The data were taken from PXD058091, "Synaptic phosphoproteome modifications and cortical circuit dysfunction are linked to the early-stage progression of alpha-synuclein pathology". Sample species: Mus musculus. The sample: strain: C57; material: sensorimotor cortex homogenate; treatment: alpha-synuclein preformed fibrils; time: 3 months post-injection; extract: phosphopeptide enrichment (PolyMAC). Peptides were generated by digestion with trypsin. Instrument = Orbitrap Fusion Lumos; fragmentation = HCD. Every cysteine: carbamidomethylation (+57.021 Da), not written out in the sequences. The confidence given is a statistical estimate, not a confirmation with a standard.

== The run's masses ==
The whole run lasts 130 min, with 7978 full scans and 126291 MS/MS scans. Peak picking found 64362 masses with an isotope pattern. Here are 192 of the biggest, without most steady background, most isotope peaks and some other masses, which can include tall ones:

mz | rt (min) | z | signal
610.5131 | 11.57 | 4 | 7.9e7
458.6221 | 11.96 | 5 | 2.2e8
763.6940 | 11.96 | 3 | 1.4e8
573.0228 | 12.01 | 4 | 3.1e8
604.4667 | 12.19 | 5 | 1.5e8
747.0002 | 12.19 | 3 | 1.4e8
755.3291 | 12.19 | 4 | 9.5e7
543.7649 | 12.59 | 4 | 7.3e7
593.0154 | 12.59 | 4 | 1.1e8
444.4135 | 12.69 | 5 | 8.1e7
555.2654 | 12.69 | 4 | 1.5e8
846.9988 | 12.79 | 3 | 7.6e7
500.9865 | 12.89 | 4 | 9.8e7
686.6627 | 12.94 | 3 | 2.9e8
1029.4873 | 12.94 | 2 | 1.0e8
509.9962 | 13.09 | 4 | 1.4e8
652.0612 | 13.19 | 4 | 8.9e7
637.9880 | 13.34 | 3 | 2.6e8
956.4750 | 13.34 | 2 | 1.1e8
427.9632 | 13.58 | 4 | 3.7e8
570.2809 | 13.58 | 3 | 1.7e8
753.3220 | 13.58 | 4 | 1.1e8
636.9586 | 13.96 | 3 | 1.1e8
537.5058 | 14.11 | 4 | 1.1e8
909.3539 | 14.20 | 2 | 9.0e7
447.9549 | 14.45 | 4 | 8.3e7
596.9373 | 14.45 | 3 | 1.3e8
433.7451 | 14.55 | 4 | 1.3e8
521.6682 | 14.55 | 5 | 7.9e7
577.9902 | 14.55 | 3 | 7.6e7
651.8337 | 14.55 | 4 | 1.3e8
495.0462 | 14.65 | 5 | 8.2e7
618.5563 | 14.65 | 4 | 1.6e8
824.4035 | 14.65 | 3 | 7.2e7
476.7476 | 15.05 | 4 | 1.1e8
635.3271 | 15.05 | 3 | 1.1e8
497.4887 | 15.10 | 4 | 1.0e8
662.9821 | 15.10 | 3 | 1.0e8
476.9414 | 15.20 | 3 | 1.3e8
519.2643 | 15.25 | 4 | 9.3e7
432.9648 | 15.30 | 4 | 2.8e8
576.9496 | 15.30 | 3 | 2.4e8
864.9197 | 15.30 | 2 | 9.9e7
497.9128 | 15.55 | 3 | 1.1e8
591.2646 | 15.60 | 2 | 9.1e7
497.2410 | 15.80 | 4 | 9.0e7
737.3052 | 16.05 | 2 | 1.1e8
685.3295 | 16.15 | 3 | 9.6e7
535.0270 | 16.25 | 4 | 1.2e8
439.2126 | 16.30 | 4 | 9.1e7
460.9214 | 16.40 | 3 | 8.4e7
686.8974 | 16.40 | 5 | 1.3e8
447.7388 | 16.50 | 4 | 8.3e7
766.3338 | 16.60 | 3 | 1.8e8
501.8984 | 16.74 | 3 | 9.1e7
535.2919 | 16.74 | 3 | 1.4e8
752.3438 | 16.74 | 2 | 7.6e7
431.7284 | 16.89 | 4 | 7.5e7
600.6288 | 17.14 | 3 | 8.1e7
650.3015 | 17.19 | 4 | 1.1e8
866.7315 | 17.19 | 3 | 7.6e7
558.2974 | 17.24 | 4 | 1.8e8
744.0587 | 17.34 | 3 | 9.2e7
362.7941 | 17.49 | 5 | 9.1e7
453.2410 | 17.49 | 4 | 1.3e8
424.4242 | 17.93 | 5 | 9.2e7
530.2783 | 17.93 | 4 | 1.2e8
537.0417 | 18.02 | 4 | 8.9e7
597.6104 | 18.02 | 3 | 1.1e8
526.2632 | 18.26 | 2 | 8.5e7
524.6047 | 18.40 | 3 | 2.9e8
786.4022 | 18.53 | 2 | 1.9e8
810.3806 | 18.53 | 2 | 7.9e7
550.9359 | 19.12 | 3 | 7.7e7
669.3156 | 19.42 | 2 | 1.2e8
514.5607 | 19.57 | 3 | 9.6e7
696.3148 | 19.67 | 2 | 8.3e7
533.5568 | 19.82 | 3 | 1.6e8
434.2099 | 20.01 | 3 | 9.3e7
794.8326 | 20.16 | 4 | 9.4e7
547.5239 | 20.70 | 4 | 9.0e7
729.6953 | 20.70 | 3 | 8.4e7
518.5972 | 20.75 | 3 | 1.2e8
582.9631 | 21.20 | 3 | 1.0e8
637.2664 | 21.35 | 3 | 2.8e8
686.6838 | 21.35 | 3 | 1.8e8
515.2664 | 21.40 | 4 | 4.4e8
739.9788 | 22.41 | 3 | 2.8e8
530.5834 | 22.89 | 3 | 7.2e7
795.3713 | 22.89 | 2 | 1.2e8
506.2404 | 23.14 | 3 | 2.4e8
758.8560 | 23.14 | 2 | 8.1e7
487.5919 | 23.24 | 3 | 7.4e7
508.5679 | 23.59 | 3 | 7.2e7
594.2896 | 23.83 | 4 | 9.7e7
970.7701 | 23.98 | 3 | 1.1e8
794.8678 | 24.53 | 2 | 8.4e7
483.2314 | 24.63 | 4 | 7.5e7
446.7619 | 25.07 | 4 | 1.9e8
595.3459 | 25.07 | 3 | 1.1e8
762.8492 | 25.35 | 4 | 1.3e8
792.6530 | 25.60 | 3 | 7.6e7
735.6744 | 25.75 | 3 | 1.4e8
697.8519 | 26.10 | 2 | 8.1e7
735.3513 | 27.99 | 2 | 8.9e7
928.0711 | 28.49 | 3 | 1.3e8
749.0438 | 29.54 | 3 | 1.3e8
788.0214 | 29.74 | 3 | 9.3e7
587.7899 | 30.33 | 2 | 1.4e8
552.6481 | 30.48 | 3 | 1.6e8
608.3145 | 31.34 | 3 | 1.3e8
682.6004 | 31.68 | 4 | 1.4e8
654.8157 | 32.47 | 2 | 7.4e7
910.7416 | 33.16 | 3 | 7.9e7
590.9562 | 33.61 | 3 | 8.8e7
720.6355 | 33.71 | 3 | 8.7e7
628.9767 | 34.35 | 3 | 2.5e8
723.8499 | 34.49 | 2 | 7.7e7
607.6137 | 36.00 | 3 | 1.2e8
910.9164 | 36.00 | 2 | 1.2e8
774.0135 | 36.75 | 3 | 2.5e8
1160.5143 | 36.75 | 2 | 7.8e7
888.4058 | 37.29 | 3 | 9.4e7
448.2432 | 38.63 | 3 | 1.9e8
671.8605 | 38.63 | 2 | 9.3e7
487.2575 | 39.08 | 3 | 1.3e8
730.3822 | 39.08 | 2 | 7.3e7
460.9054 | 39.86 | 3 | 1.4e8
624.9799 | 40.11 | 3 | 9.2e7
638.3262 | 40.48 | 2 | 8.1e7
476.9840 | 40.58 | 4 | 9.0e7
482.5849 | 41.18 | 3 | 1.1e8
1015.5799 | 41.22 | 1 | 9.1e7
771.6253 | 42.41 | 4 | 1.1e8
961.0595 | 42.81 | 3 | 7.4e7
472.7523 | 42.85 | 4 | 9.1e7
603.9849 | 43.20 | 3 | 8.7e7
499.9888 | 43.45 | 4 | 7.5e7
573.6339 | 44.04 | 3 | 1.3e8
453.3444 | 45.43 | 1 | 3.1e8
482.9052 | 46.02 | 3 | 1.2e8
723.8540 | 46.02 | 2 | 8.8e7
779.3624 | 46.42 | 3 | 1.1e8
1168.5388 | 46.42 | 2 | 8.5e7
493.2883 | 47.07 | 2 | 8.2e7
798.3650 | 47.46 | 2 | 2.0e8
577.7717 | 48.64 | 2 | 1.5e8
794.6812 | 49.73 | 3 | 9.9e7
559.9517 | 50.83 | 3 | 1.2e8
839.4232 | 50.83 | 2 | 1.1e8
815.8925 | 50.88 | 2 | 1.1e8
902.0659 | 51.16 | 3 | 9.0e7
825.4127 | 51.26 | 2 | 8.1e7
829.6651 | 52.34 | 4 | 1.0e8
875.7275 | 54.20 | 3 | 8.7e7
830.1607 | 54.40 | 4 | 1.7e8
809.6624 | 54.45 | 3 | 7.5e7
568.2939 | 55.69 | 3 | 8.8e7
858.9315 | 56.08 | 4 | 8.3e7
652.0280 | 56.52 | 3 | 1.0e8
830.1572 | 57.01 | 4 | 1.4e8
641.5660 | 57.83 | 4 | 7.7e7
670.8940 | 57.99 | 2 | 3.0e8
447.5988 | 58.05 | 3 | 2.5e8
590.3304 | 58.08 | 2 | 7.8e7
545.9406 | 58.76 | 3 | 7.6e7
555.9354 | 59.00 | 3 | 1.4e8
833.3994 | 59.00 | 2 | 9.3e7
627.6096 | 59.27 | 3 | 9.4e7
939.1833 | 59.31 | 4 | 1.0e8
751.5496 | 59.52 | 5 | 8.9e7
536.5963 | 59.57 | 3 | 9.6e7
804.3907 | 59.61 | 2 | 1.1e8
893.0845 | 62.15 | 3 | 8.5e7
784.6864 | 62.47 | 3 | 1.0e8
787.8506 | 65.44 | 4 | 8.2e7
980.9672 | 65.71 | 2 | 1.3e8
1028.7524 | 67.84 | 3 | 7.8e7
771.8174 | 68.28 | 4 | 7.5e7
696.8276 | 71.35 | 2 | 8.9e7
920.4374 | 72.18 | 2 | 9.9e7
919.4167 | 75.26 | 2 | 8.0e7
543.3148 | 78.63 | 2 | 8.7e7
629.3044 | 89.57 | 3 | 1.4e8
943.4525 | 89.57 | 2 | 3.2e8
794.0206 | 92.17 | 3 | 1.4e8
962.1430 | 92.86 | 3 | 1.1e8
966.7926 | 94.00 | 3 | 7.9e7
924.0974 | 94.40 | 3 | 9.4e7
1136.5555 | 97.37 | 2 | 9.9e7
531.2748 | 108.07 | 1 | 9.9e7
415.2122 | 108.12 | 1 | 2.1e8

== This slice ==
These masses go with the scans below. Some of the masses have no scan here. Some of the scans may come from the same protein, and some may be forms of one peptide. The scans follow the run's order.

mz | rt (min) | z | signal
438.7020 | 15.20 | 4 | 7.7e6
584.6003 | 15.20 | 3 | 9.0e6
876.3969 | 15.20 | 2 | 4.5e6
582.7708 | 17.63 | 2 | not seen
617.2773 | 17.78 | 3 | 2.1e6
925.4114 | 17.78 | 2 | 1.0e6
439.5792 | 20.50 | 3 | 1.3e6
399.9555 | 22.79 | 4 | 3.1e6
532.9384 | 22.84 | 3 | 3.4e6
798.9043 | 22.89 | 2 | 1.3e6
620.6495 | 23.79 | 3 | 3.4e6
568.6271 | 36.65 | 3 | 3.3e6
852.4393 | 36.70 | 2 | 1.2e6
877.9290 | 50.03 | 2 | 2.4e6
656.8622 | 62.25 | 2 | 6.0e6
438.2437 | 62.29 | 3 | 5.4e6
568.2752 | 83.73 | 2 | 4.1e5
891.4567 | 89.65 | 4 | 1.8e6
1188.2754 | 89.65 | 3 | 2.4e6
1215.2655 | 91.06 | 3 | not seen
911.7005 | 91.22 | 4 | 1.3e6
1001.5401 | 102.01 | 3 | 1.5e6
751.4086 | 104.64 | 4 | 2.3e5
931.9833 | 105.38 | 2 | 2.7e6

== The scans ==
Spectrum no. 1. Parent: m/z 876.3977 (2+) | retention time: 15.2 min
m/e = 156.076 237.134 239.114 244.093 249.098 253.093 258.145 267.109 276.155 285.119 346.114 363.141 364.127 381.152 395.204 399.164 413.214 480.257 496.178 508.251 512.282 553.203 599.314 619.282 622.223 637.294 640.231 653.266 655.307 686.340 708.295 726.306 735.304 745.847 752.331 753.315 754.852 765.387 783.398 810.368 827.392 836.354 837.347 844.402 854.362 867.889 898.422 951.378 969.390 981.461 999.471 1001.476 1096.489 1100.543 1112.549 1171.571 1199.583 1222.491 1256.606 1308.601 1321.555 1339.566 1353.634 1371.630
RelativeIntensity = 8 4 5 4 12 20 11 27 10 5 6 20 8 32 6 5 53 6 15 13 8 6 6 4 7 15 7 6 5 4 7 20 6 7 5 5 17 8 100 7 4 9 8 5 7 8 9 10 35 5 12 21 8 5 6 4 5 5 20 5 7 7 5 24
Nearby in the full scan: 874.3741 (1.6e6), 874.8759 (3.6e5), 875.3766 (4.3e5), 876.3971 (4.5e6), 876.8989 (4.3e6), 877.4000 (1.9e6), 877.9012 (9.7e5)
ID: DQHN(deam)GSLTDPSSVHEK (99%)
From: Vacuole membrane protein 1 (Vmp1, Q99KU0)
Ions assigned:
- internal-VH, 237.134
- internal-HE-CO, 239.114
- b2, 244.093
- internal-HE-H2O, 249.098
- internal-HN(deam), 253.093
- y2-H2O, 258.145
- internal-HE, 267.109
- y2, 276.155
- b3-H2O, 363.141
- b3-NH3, 364.127
- b3, 381.152
- y3-H2O, 395.204
- y3, 413.214
- b4, 496.178
- internal-PSSVH, 508.251
- y4, 512.282
- b5, 553.203
- y5, 599.314
- b6-H2O, 622.223
- internal-PSSVHE, 637.294
- b6, 640.231
- y6, 686.340
- b7-H2O, 735.304
- y14-H2O^2, 745.847
- b7, 753.315
- y14^2, 754.852
- y7-H2O, 765.387
- y7, 783.398
- y15-NH3^2, 810.368
- b8-H2O, 836.354
- b8, 854.362
- y8, 898.422
- b9-H2O, 951.378
- b9, 969.390
- y9-H2O, 981.461
- y9, 999.471
- y10, 1112.549
- y11, 1199.583
- b12-H2O, 1222.491
- y12, 1256.606
- b13-H2O, 1321.555
- b13, 1339.566
- y13-H2O, 1353.634
- y13, 1371.630

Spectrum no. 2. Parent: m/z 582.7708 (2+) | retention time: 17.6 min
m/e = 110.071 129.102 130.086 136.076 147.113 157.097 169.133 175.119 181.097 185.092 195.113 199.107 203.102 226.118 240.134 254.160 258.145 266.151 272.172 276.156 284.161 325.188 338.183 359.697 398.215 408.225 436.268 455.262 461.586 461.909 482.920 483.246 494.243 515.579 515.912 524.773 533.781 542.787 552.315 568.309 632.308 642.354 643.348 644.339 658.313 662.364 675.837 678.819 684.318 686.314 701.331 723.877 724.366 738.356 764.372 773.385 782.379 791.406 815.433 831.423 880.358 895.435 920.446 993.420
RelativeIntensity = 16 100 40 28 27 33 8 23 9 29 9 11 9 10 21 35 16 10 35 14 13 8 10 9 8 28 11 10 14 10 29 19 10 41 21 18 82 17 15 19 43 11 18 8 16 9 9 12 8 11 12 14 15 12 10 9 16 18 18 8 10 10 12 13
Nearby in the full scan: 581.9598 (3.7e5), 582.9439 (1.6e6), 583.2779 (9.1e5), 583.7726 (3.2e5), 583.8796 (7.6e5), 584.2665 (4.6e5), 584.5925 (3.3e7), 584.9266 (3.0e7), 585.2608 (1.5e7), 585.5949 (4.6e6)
ID: RPS(ph)LPEEEK (90%)
From: Adhesion G protein-coupled receptor B1 (Adgrb1, Q3UHD1)
Ions assigned:
- y1-H2O, 129.102
- y1-NH3, 130.086
- y1, 147.113
- b2, 254.160
- y2-H2O, 258.145
- y2, 276.156
- b4-H3PO4, 436.268
- precursor-H3PO4^2, 533.781
- b6-H3PO4, 662.364
- b7-H3PO4, 791.406
- b8-H3PO4, 920.446

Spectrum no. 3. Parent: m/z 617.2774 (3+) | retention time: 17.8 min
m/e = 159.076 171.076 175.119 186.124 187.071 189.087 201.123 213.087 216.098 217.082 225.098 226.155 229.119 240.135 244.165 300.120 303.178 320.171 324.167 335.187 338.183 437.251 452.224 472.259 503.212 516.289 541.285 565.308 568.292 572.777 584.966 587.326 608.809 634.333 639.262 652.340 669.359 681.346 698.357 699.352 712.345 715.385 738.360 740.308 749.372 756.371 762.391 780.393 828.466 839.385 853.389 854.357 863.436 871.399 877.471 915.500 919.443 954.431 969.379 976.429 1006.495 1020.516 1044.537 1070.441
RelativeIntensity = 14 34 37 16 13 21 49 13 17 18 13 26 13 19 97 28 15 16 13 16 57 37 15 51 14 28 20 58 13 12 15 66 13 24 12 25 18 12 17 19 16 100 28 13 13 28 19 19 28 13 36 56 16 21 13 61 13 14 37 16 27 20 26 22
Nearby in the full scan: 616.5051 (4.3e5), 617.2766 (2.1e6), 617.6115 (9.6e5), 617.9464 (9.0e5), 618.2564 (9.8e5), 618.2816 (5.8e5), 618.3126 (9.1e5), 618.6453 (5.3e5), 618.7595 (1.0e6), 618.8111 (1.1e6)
ID: LSHVQSQTN(deam)GGTS(ph)PMPK (90%)
From: Leucine-rich repeat and fibronectin type-III domain-containing protein 4 (Lrfn4, Q80XU8)
Ions assigned:
- internal-GT, 159.076
- internal-TN(deam)-CO, 189.087
- b2, 201.123
- internal-QS, 216.098
- internal-TN(deam), 217.082
- internal-SH, 225.098
- y2-H2O, 226.155
- y2, 244.165
- b3-H2O, 320.171
- internal-SHV, 324.167
- b3, 338.183
- b4, 437.251
- internal-SHVQ, 452.224
- y4, 472.259
- y5-H3PO4, 541.285
- b5, 565.308
- b6-H2O, 634.333
- y5, 639.262
- b6, 652.340
- y7-H3PO4, 699.352
- y6, 740.308
- y8-H3PO4, 756.371
- b7-H2O, 762.391
- b7, 780.393
- y8, 854.357
- b8-H2O, 863.436
- y9-H3PO4, 871.399
- y9, 969.379
- y10, 1070.441

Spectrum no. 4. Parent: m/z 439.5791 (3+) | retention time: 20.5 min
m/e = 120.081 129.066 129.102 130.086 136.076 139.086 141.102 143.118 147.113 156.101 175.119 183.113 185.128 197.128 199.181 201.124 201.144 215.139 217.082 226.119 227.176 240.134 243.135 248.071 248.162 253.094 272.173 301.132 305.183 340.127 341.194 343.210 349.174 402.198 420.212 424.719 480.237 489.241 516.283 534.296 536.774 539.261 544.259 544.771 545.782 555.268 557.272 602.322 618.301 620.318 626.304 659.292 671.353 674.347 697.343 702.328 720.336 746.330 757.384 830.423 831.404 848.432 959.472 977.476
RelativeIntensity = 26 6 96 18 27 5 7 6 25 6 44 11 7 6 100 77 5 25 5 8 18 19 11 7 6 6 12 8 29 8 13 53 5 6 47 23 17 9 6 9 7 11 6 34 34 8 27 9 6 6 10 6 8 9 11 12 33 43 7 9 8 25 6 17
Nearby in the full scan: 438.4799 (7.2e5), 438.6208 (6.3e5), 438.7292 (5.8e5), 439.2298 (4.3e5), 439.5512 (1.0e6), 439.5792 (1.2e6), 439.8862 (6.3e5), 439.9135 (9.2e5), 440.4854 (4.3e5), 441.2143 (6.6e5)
ID: LILEKYHDGTK (99%)
From: 2',3'-cyclic-nucleotide 3'-phosphodiesterase (Cnp, P16330)
Ions assigned:
- y1-H2O, 129.102
- y1-NH3, 130.086
- Imm-Y, 136.076
- y1, 147.113
- a2, 199.181
- internal-LE-CO, 215.139
- b2, 227.176
- internal-LE, 243.135
- y2, 248.162
- internal-HD, 253.094
- internal-YH, 301.132
- y3, 305.183
- y4-H2O, 402.198
- y4, 420.212
- y7^2, 424.719
- y8-H2O^2, 480.237
- y8^2, 489.241
- internal-LEKY, 534.296
- y9-H2O^2, 536.774
- y5-H2O, 539.261
- y9^2, 545.782
- y5, 557.272
- y10^2, 602.322
- y6-H2O, 702.328
- y6, 720.336
- y7-H2O, 830.423
- y7-NH3, 831.404
- y7, 848.432
- y8-H2O, 959.472
- y8, 977.476

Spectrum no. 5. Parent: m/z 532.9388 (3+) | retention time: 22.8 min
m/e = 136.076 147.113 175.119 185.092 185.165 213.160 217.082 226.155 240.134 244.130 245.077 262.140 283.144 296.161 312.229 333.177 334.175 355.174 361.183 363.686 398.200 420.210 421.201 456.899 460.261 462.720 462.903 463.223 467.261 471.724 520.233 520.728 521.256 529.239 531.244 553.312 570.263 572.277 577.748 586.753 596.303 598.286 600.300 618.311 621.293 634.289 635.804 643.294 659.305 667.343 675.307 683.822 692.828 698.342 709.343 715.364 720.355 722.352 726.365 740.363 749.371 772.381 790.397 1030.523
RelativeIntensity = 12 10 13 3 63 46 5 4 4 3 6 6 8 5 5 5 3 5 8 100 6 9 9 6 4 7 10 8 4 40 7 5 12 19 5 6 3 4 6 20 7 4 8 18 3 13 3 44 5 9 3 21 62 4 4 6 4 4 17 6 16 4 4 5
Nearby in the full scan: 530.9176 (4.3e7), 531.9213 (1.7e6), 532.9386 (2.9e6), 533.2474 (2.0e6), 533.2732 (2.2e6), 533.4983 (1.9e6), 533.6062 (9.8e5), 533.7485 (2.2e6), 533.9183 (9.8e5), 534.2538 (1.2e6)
ID: VLVLDDTN(deam)HERER (99%)
From: 2',3'-cyclic-nucleotide 3'-phosphodiesterase (Cnp, P16330)
Ions assigned:
- y1, 175.119
- a2, 185.165
- b2, 213.160
- internal-DT, 217.082
- b3, 312.229
- y5-NH3^2, 355.174
- y5^2, 363.686
- y6^2, 421.201
- y3, 460.261
- y7-H2O^2, 462.720
- y7-H2O^2+i, 463.223
- y7^2, 471.724
- y8-H2O^2, 520.233
- y8-NH3^2, 520.728
- y8^2, 529.239
- y4-NH3, 572.277
- y9-H2O^2, 577.748
- y9^2, 586.753
- y10-H2O^2, 634.289
- y10^2, 643.294
- y11-H2O^2, 683.822
- y11^2, 692.828
- y5-NH3, 709.343
- y5, 726.365
- y12-H2O^2, 740.363
- y12^2, 749.371

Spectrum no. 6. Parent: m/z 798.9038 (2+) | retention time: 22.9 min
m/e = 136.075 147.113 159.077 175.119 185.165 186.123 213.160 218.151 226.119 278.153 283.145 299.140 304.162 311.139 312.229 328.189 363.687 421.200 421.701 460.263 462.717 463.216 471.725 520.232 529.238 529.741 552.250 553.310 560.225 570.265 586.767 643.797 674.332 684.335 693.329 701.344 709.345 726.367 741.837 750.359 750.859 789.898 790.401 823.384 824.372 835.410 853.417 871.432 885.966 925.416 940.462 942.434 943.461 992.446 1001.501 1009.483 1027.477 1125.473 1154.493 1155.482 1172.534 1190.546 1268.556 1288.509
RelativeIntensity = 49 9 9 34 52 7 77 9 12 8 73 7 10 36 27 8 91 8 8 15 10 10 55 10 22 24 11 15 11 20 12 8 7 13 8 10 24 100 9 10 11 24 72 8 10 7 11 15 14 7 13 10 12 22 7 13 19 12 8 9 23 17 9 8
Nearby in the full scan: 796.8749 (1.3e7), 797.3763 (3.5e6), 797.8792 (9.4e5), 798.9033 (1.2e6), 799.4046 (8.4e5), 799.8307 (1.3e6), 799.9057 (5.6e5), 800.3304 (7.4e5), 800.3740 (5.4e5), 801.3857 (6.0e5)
The same neutral mass as scan 5, at another charge and at about the same time. Recurring here: that scan's b2, b3, y1, y3, y5, y6^2, y7^2 and y8^2.
ID: VLVLDDTN(deam)HERER (99%)
From: 2',3'-cyclic-nucleotide 3'-phosphodiesterase (Cnp, P16330)
Ions assigned:
- y1, 175.119
- a2, 185.165
- b2, 213.160
- y2, 304.162
- b3, 312.229
- internal-VLD, 328.189
- y6^2, 421.200
- y6^2+i, 421.701
- y3, 460.263
- y7-H2O^2, 462.717
- y7-NH3^2, 463.216
- y7^2, 471.725
- y8-H2O^2, 520.232
- y8^2, 529.238
- y8^2+i, 529.741
- internal-HERE, 552.250
- y5-NH3, 709.345
- y5, 726.367
- precursor-H2O^2, 789.898
- precursor-NH3^2, 790.401
- y6-H2O, 823.384
- y6-NH3, 824.372
- b8, 871.432
- y7-NH3, 925.416
- y7, 942.434
- y9-H2O, 1154.493
- y9-NH3, 1155.482
- y10-NH3, 1268.556

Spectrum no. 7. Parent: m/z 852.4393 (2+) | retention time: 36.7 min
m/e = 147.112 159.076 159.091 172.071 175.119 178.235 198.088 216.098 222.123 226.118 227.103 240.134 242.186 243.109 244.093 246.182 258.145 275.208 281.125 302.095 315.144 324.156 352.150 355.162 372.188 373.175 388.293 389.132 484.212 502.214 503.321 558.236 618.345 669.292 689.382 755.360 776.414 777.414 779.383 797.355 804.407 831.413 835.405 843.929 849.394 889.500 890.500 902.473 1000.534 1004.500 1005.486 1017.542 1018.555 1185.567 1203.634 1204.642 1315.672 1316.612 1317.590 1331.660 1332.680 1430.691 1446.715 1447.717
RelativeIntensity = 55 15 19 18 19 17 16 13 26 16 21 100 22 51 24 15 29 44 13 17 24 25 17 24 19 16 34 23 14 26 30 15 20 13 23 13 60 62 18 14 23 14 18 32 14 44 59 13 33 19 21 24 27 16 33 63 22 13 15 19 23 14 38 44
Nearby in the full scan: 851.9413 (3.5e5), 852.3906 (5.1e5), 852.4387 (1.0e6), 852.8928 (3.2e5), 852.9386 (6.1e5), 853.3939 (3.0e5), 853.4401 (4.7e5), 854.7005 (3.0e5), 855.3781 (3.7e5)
ID: EKN(deam)QWQLSADDLKK (50%); or EKNQ(deam)WQLSADDLKK (50%)
The peaks do not settle the modification site.
From: 2',3'-cyclic-nucleotide 3'-phosphodiesterase (Cnp, P16330)
Ions assigned (first sequence):
- y1, 147.112
- internal-SA, 159.076
- Imm-W, 159.091
- internal-N(deam)Q-CO, 216.098
- b2-H2O, 240.134
- internal-LK, 242.186
- internal-N(deam)Q, 244.093
- b2, 258.145
- y2, 275.208
- internal-QW, 315.144
- b3-H2O, 355.162
- internal-KN(deam)Q, 372.188
- b3, 373.175
- y3, 388.293
- internal-SADD, 389.132
- y4, 503.321
- y5, 618.345
- b5-H2O, 669.292
- y6, 689.382
- y7, 776.414
- b13^2, 779.383
- b6-H2O, 797.355
- precursor-NH3^2, 843.929
- y8, 889.500
- y9-NH3, 1000.534
- y10, 1203.634
- y12, 1446.715
- y12+i, 1447.717

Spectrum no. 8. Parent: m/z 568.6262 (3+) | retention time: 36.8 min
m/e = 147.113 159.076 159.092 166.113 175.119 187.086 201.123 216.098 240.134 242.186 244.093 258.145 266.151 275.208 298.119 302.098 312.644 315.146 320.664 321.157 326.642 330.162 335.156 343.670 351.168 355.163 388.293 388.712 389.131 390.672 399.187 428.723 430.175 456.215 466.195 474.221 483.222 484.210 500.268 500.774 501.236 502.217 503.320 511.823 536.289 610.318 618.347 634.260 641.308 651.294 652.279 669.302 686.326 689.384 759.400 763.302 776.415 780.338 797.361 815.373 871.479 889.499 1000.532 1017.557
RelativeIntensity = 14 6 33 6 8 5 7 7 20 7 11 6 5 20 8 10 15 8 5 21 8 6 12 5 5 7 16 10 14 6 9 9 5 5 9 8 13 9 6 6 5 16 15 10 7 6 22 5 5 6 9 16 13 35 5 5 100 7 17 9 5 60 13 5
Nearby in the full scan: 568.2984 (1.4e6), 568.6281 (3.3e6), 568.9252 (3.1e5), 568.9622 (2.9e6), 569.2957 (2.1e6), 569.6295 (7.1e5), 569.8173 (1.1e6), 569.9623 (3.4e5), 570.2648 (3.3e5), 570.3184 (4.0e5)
ID: EKN(deam)QWQLSADDLKK (90%); or EKNQ(deam)WQLSADDLKK (10%)
The peaks do not settle the modification site.
From: 2',3'-cyclic-nucleotide 3'-phosphodiesterase (Cnp, P16330)
Ions assigned (first sequence):
- y1, 147.113
- internal-SA, 159.076
- Imm-W, 159.092
- internal-LS, 201.123
- internal-N(deam)Q-CO, 216.098
- b2-H2O, 240.134
- internal-LK, 242.186
- internal-N(deam)Q, 244.093
- b2, 258.145
- y2, 275.208
- internal-ADD, 302.098
- internal-QW, 315.146
- b5-H2O^2, 335.156
- b3-H2O, 355.163
- y3, 388.293
- y7^2, 388.712
- internal-SADD, 389.131
- b6-H2O^2, 399.187
- internal-N(deam)QW, 430.175
- b7-NH3^2, 456.215
- b4-H2O, 483.222
- y9-NH3^2, 500.774
- b4, 501.236
- y4, 503.320
- y5, 618.347
- b5-H2O, 669.302
- y6, 689.384
- y7, 776.415
- b6-H2O, 797.361
- b6, 815.373
- y8, 889.499
- y9-NH3, 1000.532
- y9, 1017.557

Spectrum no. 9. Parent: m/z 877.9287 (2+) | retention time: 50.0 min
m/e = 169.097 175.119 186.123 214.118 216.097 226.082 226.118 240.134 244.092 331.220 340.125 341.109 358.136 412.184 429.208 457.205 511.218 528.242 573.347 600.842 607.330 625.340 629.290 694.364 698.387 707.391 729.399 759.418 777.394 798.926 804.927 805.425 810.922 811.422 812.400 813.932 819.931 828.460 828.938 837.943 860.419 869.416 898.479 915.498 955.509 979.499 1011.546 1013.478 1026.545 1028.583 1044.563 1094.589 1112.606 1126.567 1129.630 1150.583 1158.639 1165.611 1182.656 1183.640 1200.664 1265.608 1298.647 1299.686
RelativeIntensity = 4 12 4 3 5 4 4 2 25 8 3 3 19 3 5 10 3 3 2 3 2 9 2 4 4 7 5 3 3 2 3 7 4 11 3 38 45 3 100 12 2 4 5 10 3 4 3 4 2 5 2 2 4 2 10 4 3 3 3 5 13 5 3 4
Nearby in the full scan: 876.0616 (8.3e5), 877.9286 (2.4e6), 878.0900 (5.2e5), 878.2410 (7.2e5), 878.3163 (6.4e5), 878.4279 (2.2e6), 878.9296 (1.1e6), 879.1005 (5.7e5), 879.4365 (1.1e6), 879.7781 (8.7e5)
ID: NENVATLSVSS(ph)LERR (55%); or NENVATLSVS(ph)SLERR (40%)
The peaks do not settle the modification site.
From: Adhesion G protein-coupled receptor B1 (Adgrb1, Q3UHD1)
Ions assigned (first sequence):
- y1, 175.119
- internal-NV-CO, 186.123
- internal-NV, 214.118
- a2, 216.097
- b2-H2O, 226.082
- b2, 244.092
- y2, 331.220
- b3-H2O, 340.125
- b3-NH3, 341.109
- b3, 358.136
- a4, 429.208
- b4, 457.205
- b5-NH3, 511.218
- b5, 528.242
- y4, 573.347
- y11-H3PO4^2, 600.842
- b6, 629.290
- y13-H3PO4^2, 707.391
- y6-H3PO4, 729.399
- precursor-H3PO4^2, 828.938
- precursor-NH3^2, 869.416
- y8-H3PO4, 915.498
- y8, 1013.478
- y9-H3PO4, 1028.583
- y9, 1126.567
- y10-H3PO4, 1129.630
- y11-H3PO4, 1200.664
- y11, 1298.647

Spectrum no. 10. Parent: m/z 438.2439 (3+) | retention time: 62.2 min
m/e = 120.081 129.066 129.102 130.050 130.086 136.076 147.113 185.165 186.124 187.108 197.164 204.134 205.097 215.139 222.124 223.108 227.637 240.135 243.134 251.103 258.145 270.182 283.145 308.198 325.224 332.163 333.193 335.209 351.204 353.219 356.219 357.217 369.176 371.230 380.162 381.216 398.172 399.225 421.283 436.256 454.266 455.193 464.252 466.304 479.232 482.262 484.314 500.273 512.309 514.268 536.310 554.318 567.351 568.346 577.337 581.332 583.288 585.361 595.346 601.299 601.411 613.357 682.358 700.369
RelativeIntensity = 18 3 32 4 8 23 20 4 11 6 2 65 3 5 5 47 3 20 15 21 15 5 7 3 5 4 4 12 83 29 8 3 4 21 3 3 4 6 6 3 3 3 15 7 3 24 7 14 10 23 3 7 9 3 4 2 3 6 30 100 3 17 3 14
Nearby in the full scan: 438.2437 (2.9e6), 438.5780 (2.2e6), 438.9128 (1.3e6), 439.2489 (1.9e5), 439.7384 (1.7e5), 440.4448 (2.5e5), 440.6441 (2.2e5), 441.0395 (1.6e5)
ID: EKLELVSYFGK (99%)
From: 2',3'-cyclic-nucleotide 3'-phosphodiesterase (Cnp, P16330)
Ions assigned:
- Imm-F, 120.081
- y1-H2O, 129.102
- y1-NH3, 130.086
- Imm-Y, 136.076
- y1, 147.113
- y2-H2O, 186.124
- y2-NH3, 187.108
- y2, 204.134
- internal-FG, 205.097
- internal-LE-CO, 215.139
- internal-SY-CO, 223.108
- b2-H2O, 240.135
- internal-LE, 243.134
- internal-SY, 251.103
- b2, 258.145
- y3-H2O, 333.193
- y3, 351.204
- b3-H2O, 353.219
- internal-LEL, 356.219
- b3, 371.230
- internal-SYF-H2O, 380.162
- internal-SYF, 398.172
- internal-SYFG, 455.193
- b4-H2O, 482.262
- internal-KLEL, 484.314
- b4, 500.273
- y4, 514.268
- y5-H2O, 583.288
- a5, 585.361
- b5-H2O, 595.346
- y5, 601.299
- b5, 613.357
- y6-H2O, 682.358
- y6, 700.369

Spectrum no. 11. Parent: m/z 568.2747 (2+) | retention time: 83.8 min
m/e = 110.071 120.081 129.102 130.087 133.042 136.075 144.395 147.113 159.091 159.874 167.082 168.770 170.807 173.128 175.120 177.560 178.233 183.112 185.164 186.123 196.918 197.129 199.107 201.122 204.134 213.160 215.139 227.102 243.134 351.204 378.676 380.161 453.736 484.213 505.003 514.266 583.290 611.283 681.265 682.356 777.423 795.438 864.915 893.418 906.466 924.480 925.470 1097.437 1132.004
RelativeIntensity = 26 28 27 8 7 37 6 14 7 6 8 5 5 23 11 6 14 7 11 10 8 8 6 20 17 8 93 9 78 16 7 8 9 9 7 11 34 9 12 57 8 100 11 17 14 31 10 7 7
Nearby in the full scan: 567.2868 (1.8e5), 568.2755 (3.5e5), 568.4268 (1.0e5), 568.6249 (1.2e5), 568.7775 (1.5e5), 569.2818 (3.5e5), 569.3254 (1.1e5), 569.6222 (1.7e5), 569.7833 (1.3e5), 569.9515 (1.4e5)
Compared with scan 10, this peptide measures about 177.18 Da lighter. Shared peaks include scan 10's y1, y2, y3 and y4.
ID: LELVS(ph)YFGK (99%)
From: 2',3'-cyclic-nucleotide 3'-phosphodiesterase (Cnp, P16330)
Ions assigned:
- Imm-F, 120.081
- y1-H2O, 129.102
- y1-NH3, 130.087
- Imm-Y, 136.075
- y1, 147.113
- internal-LV-CO, 185.164
- y2-H2O, 186.123
- y2, 204.134
- internal-LV, 213.160
- a2, 215.139
- b2, 243.134
- y3, 351.204
- internal-LVS(ph), 380.161
- y4, 514.266
- y5-H3PO4, 583.290
- y5, 681.265
- y6-H3PO4, 682.356
- y7-H3PO4, 795.438
- y7, 893.418
- y8-H3PO4, 924.480

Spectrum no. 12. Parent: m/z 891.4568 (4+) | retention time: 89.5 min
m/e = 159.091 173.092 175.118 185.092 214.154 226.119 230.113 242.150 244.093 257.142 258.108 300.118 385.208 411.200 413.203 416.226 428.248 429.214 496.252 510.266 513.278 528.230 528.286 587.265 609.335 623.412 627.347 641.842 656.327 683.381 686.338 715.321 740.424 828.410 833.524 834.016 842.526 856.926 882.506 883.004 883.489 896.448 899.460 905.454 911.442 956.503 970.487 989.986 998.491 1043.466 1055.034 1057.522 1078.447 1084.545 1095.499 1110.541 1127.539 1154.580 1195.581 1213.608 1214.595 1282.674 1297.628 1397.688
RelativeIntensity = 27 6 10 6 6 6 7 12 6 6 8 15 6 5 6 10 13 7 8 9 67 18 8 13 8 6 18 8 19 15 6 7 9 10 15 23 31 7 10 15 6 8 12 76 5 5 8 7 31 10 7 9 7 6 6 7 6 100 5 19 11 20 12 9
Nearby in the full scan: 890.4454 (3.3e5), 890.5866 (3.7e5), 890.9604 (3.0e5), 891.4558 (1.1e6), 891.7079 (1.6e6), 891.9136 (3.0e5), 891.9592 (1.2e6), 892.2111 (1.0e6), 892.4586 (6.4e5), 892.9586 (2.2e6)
ID: TAGAQVVLTDQELQLWPSDLDKPSASEGLPPGSR (99%)
From: 2',3'-cyclic-nucleotide 3'-phosphodiesterase (Cnp, P16330)
Ions assigned:
- Imm-W, 159.091
- b2, 173.092
- y1, 175.118
- internal-PS, 185.092
- internal-LQ-CO, 214.154
- b3, 230.113
- internal-LQ, 242.150
- internal-DQ, 244.093
- y5^2, 257.142
- internal-QE, 258.108
- internal-PSD, 300.118
- b5-H2O, 411.200
- internal-PSDL, 413.203
- y4, 416.226
- b5, 429.214
- y5-NH3, 496.252
- b6-H2O, 510.266
- y5, 513.278
- internal-PSDLD, 528.230
- b6, 528.286
- b7-H2O, 609.335
- b7, 627.347
- y13^2, 641.842
- internal-PSDLDK, 656.327
- y7, 683.381
- b8, 740.424
- y17^2, 856.926
- y18-H2O^2, 896.448
- y9, 899.460
- y18^2, 905.454
- b10, 956.503
- y10, 970.487
- y19-NH3^2, 989.986
- y19^2, 998.491
- y20^2, 1055.034
- y11, 1057.522
- y21-NH3^2, 1110.541
- y12, 1154.580
- b12-H2O, 1195.581
- b12, 1213.608
- y13, 1282.674
- y14, 1397.688

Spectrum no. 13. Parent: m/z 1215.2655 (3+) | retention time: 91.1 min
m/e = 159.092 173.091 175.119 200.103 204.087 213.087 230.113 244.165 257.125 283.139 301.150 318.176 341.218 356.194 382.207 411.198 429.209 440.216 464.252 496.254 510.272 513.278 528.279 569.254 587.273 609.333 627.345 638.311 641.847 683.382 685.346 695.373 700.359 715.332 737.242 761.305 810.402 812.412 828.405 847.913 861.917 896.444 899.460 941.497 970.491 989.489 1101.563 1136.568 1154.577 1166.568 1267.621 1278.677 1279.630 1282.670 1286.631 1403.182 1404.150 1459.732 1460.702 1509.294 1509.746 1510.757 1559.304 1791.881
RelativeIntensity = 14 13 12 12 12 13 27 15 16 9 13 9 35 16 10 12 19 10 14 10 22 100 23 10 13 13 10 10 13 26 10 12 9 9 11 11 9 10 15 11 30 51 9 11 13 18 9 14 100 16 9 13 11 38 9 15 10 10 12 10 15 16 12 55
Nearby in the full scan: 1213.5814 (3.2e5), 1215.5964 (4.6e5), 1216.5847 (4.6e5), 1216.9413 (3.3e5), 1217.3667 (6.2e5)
ID: TAGAQVVLTDQELQLWPS(ph)DLDKPSASEGLPPGSR selected as M+1 (99%)
From: 2',3'-cyclic-nucleotide 3'-phosphodiesterase (Cnp, P16330)
Ions assigned:
- Imm-W, 159.092
- b2, 173.091
- y1, 175.119
- y4-NH3^2, 200.103
- b3, 230.113
- internal-GAQ, 257.125
- b4-H2O, 283.139
- b4, 301.150
- internal-GAQV, 356.194
- b5-H2O, 411.198
- b5, 429.209
- y5-NH3, 496.254
- b6-H2O, 510.272
- y5, 513.278
- b6, 528.279
- b7-H2O, 609.333
- b7, 627.345
- y13^2, 641.847
- y7, 683.382
- y17-H3PO4^2, 847.913
- y18-H3PO4^2, 896.444
- y9, 899.460
- y10, 970.491
- y19-H3PO4^2, 989.489
- y12-H2O, 1136.568
- y12, 1154.577
- y13, 1282.670
- y26-H3PO4^2, 1403.182
- y27-H3PO4^2, 1459.732
- y18-H3PO4, 1791.881

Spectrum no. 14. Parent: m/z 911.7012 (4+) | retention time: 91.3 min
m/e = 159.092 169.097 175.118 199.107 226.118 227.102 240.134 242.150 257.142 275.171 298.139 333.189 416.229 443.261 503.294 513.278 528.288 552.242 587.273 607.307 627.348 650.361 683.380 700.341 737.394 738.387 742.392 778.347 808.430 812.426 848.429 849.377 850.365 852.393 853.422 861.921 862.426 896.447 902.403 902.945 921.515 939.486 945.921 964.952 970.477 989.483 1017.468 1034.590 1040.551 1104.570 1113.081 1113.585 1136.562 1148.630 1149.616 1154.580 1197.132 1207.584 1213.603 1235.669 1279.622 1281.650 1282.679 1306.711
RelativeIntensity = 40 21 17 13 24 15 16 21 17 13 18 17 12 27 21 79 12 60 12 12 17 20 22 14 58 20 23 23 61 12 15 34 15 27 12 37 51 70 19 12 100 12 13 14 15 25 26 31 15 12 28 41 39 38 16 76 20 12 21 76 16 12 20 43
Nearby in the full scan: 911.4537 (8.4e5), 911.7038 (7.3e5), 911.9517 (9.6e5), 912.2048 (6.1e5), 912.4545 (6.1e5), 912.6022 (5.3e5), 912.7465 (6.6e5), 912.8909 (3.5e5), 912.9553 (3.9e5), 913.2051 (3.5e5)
ID: TAGAQVVLTDQELQLWPS(ph)DLDKPSASEGLPPGSR selected as M+1 (80%)
From: 2',3'-cyclic-nucleotide 3'-phosphodiesterase (Cnp, P16330), if the peptide is right
Ions assigned:
- Imm-W, 159.092
- y1, 175.118
- y5^2, 257.142
- y7-H2O^2, 333.189
- y4, 416.229
- y5, 513.278
- b6, 528.288
- b7, 627.348
- y7, 683.380
- y8, 812.426
- y18-H3PO4^2, 896.447
- b10-NH3, 939.486
- y10, 970.477
- y19-H3PO4^2, 989.483
- y12-H2O, 1136.562
- y12, 1154.580
- b12, 1213.603
- y13, 1282.679

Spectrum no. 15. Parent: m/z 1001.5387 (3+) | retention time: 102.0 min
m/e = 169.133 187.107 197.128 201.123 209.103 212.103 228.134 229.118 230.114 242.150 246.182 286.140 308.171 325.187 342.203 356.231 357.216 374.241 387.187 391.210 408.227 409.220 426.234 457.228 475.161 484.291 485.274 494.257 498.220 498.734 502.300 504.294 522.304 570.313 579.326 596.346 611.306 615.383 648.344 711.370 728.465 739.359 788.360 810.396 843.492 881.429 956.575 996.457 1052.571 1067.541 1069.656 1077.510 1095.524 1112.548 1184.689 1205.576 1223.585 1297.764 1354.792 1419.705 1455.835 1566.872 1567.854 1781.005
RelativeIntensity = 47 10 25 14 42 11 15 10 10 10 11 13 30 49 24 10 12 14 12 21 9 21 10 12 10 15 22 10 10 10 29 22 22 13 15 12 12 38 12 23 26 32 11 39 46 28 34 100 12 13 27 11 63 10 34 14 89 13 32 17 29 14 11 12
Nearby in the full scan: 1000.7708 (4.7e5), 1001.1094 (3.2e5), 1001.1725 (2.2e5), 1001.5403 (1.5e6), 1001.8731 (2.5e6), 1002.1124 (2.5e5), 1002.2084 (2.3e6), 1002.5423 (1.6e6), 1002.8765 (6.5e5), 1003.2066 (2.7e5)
ID: AHVTLGCAADVQPVQTGLDLLDILQQVK (99%)
From: 2',3'-cyclic-nucleotide 3'-phosphodiesterase (Cnp, P16330)
Ions assigned:
- internal-PV-CO, 169.133
- internal-PV, 197.128
- internal-VT, 201.123
- b2, 209.103
- internal-QT-H2O, 212.103
- internal-VQ, 228.134
- internal-LD, 229.118
- internal-QT, 230.114
- internal-LQ, 242.150
- y2, 246.182
- internal-ADV, 286.140
- b3, 308.171
- internal-VQP, 325.187
- internal-LDL, 342.203
- y3-H2O, 356.231
- y3-NH3, 357.216
- y3, 374.241
- internal-TGLD, 387.187
- b4-H2O, 391.210
- b4, 409.220
- internal-PVQT, 426.234
- internal-DLLD, 457.228
- y4-H2O, 484.291
- y4-NH3, 485.274
- b10^2, 498.734
- y4, 502.300
- b5-H2O, 504.294
- b5, 522.304
- b6, 579.326
- y5, 615.383
- y6, 728.465
- b7, 739.359
- b8, 810.396
- y7, 843.492
- b9, 881.429
- y8, 956.575
- b10, 996.457
- y9, 1069.656
- b11-H2O, 1077.510
- b11, 1095.524
- y10, 1184.689
- b12-H2O, 1205.576
- b12, 1223.585
- y11, 1297.764
- y12, 1354.792
- b14, 1419.705
- y13, 1455.835
- y14-NH3, 1566.872

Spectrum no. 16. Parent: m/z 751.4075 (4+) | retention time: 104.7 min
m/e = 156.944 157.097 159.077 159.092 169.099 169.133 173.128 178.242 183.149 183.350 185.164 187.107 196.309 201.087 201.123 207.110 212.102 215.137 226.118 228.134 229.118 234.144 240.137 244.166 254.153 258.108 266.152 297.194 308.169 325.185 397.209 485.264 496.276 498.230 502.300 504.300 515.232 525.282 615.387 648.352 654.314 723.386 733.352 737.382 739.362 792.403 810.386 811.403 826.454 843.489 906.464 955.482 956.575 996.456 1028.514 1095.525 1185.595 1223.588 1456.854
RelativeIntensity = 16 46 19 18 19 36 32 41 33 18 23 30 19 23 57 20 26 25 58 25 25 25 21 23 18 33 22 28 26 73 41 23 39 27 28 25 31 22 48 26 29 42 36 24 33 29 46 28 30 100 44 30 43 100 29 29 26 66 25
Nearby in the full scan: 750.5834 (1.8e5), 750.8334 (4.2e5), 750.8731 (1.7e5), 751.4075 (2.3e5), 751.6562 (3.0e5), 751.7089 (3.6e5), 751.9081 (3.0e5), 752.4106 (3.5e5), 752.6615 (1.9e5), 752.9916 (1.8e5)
Same neutral mass as scan 15, at another charge, but 3 min later. The peaks in common include that scan's b8, b10, b11, b12, y4, y5, y7 and y8.
ID: AHVTLGCAADVQPVQTGLDLLDILQQVK (90%)
From: 2',3'-cyclic-nucleotide 3'-phosphodiesterase (Cnp, P16330)
Ions assigned:
- internal-AAD, 258.108
- b3, 308.169
- internal-VQP, 325.185
- y4-NH3, 485.264
- y4, 502.300
- b5-H2O, 504.300
- y5, 615.387
- b7, 739.362
- b8, 810.386
- y7-NH3, 826.454
- y7, 843.489
- y8, 956.575
- b10, 996.456
- b11, 1095.525
- b23-H2O^2, 1185.595
- b12, 1223.588

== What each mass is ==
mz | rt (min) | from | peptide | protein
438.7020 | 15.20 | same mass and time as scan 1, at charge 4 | DQHN(deam)GSLTDPSSVHEK | Vmp1
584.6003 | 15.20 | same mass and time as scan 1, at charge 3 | DQHN(deam)GSLTDPSSVHEK | Vmp1
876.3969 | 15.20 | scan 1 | DQHN(deam)GSLTDPSSVHEK | Vmp1
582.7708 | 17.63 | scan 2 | RPS(ph)LPEEEK | Adgrb1
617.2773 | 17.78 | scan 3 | LSHVQSQTN(deam)GGTS(ph)PMPK | Lrfn4
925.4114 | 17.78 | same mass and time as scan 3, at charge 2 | LSHVQSQTN(deam)GGTS(ph)PMPK | Lrfn4
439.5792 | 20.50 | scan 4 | LILEKYHDGTK | Cnp
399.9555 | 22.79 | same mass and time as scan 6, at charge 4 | VLVLDDTN(deam)HERER | Cnp
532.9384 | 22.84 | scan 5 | VLVLDDTN(deam)HERER | Cnp
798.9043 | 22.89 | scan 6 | VLVLDDTN(deam)HERER | Cnp
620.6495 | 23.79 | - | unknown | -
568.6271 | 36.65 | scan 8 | EKN(deam)QWQLSADDLKK (site uncertain) | Cnp
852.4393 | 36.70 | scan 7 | EKN(deam)QWQLSADDLKK (site uncertain) | Cnp
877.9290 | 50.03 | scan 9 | NENVATLSVSS(ph)LERR (site uncertain) | Adgrb1
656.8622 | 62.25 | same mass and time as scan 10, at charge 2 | EKLELVSYFGK | Cnp
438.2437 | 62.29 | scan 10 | EKLELVSYFGK | Cnp
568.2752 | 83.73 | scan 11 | LELVS(ph)YFGK | Cnp
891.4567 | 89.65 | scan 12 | TAGAQVVLTDQELQLWPSDLDKPSASEGLPPGSR | Cnp
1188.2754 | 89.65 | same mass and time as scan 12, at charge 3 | TAGAQVVLTDQELQLWPSDLDKPSASEGLPPGSR | Cnp
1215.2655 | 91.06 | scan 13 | TAGAQVVLTDQELQLWPS(ph)DLDKPSASEGLPPGSR selected as M+1 | Cnp
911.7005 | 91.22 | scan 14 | TAGAQVVLTDQELQLWPS(ph)DLDKPSASEGLPPGSR selected as M+1 (uncertain) | Cnp, if the peptide is right
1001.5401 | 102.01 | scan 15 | AHVTLGCAADVQPVQTGLDLLDILQQVK | Cnp
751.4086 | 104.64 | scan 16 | AHVTLGCAADVQPVQTGLDLLDILQQVK | Cnp
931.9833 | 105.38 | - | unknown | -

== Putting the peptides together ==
- Scans 2 and 9: 2 peptides of Adhesion G protein-coupled receptor B1 (Adgrb1, Q3UHD1). These scans cover residues 1255-1263 and 1457-1471 of its 1582 residues.
- Scans 4, 5, 6, 7, 8, 10, 11, 12, 13, 15 and 16: 7 peptides of 2',3'-cyclic-nucleotide 3'-phosphodiesterase (Cnp, P16330). These scans cover residues 69-79, 117-129, 162-175, 233-243 and 294-355 of its 420 residues. Scan 14 may belong here too.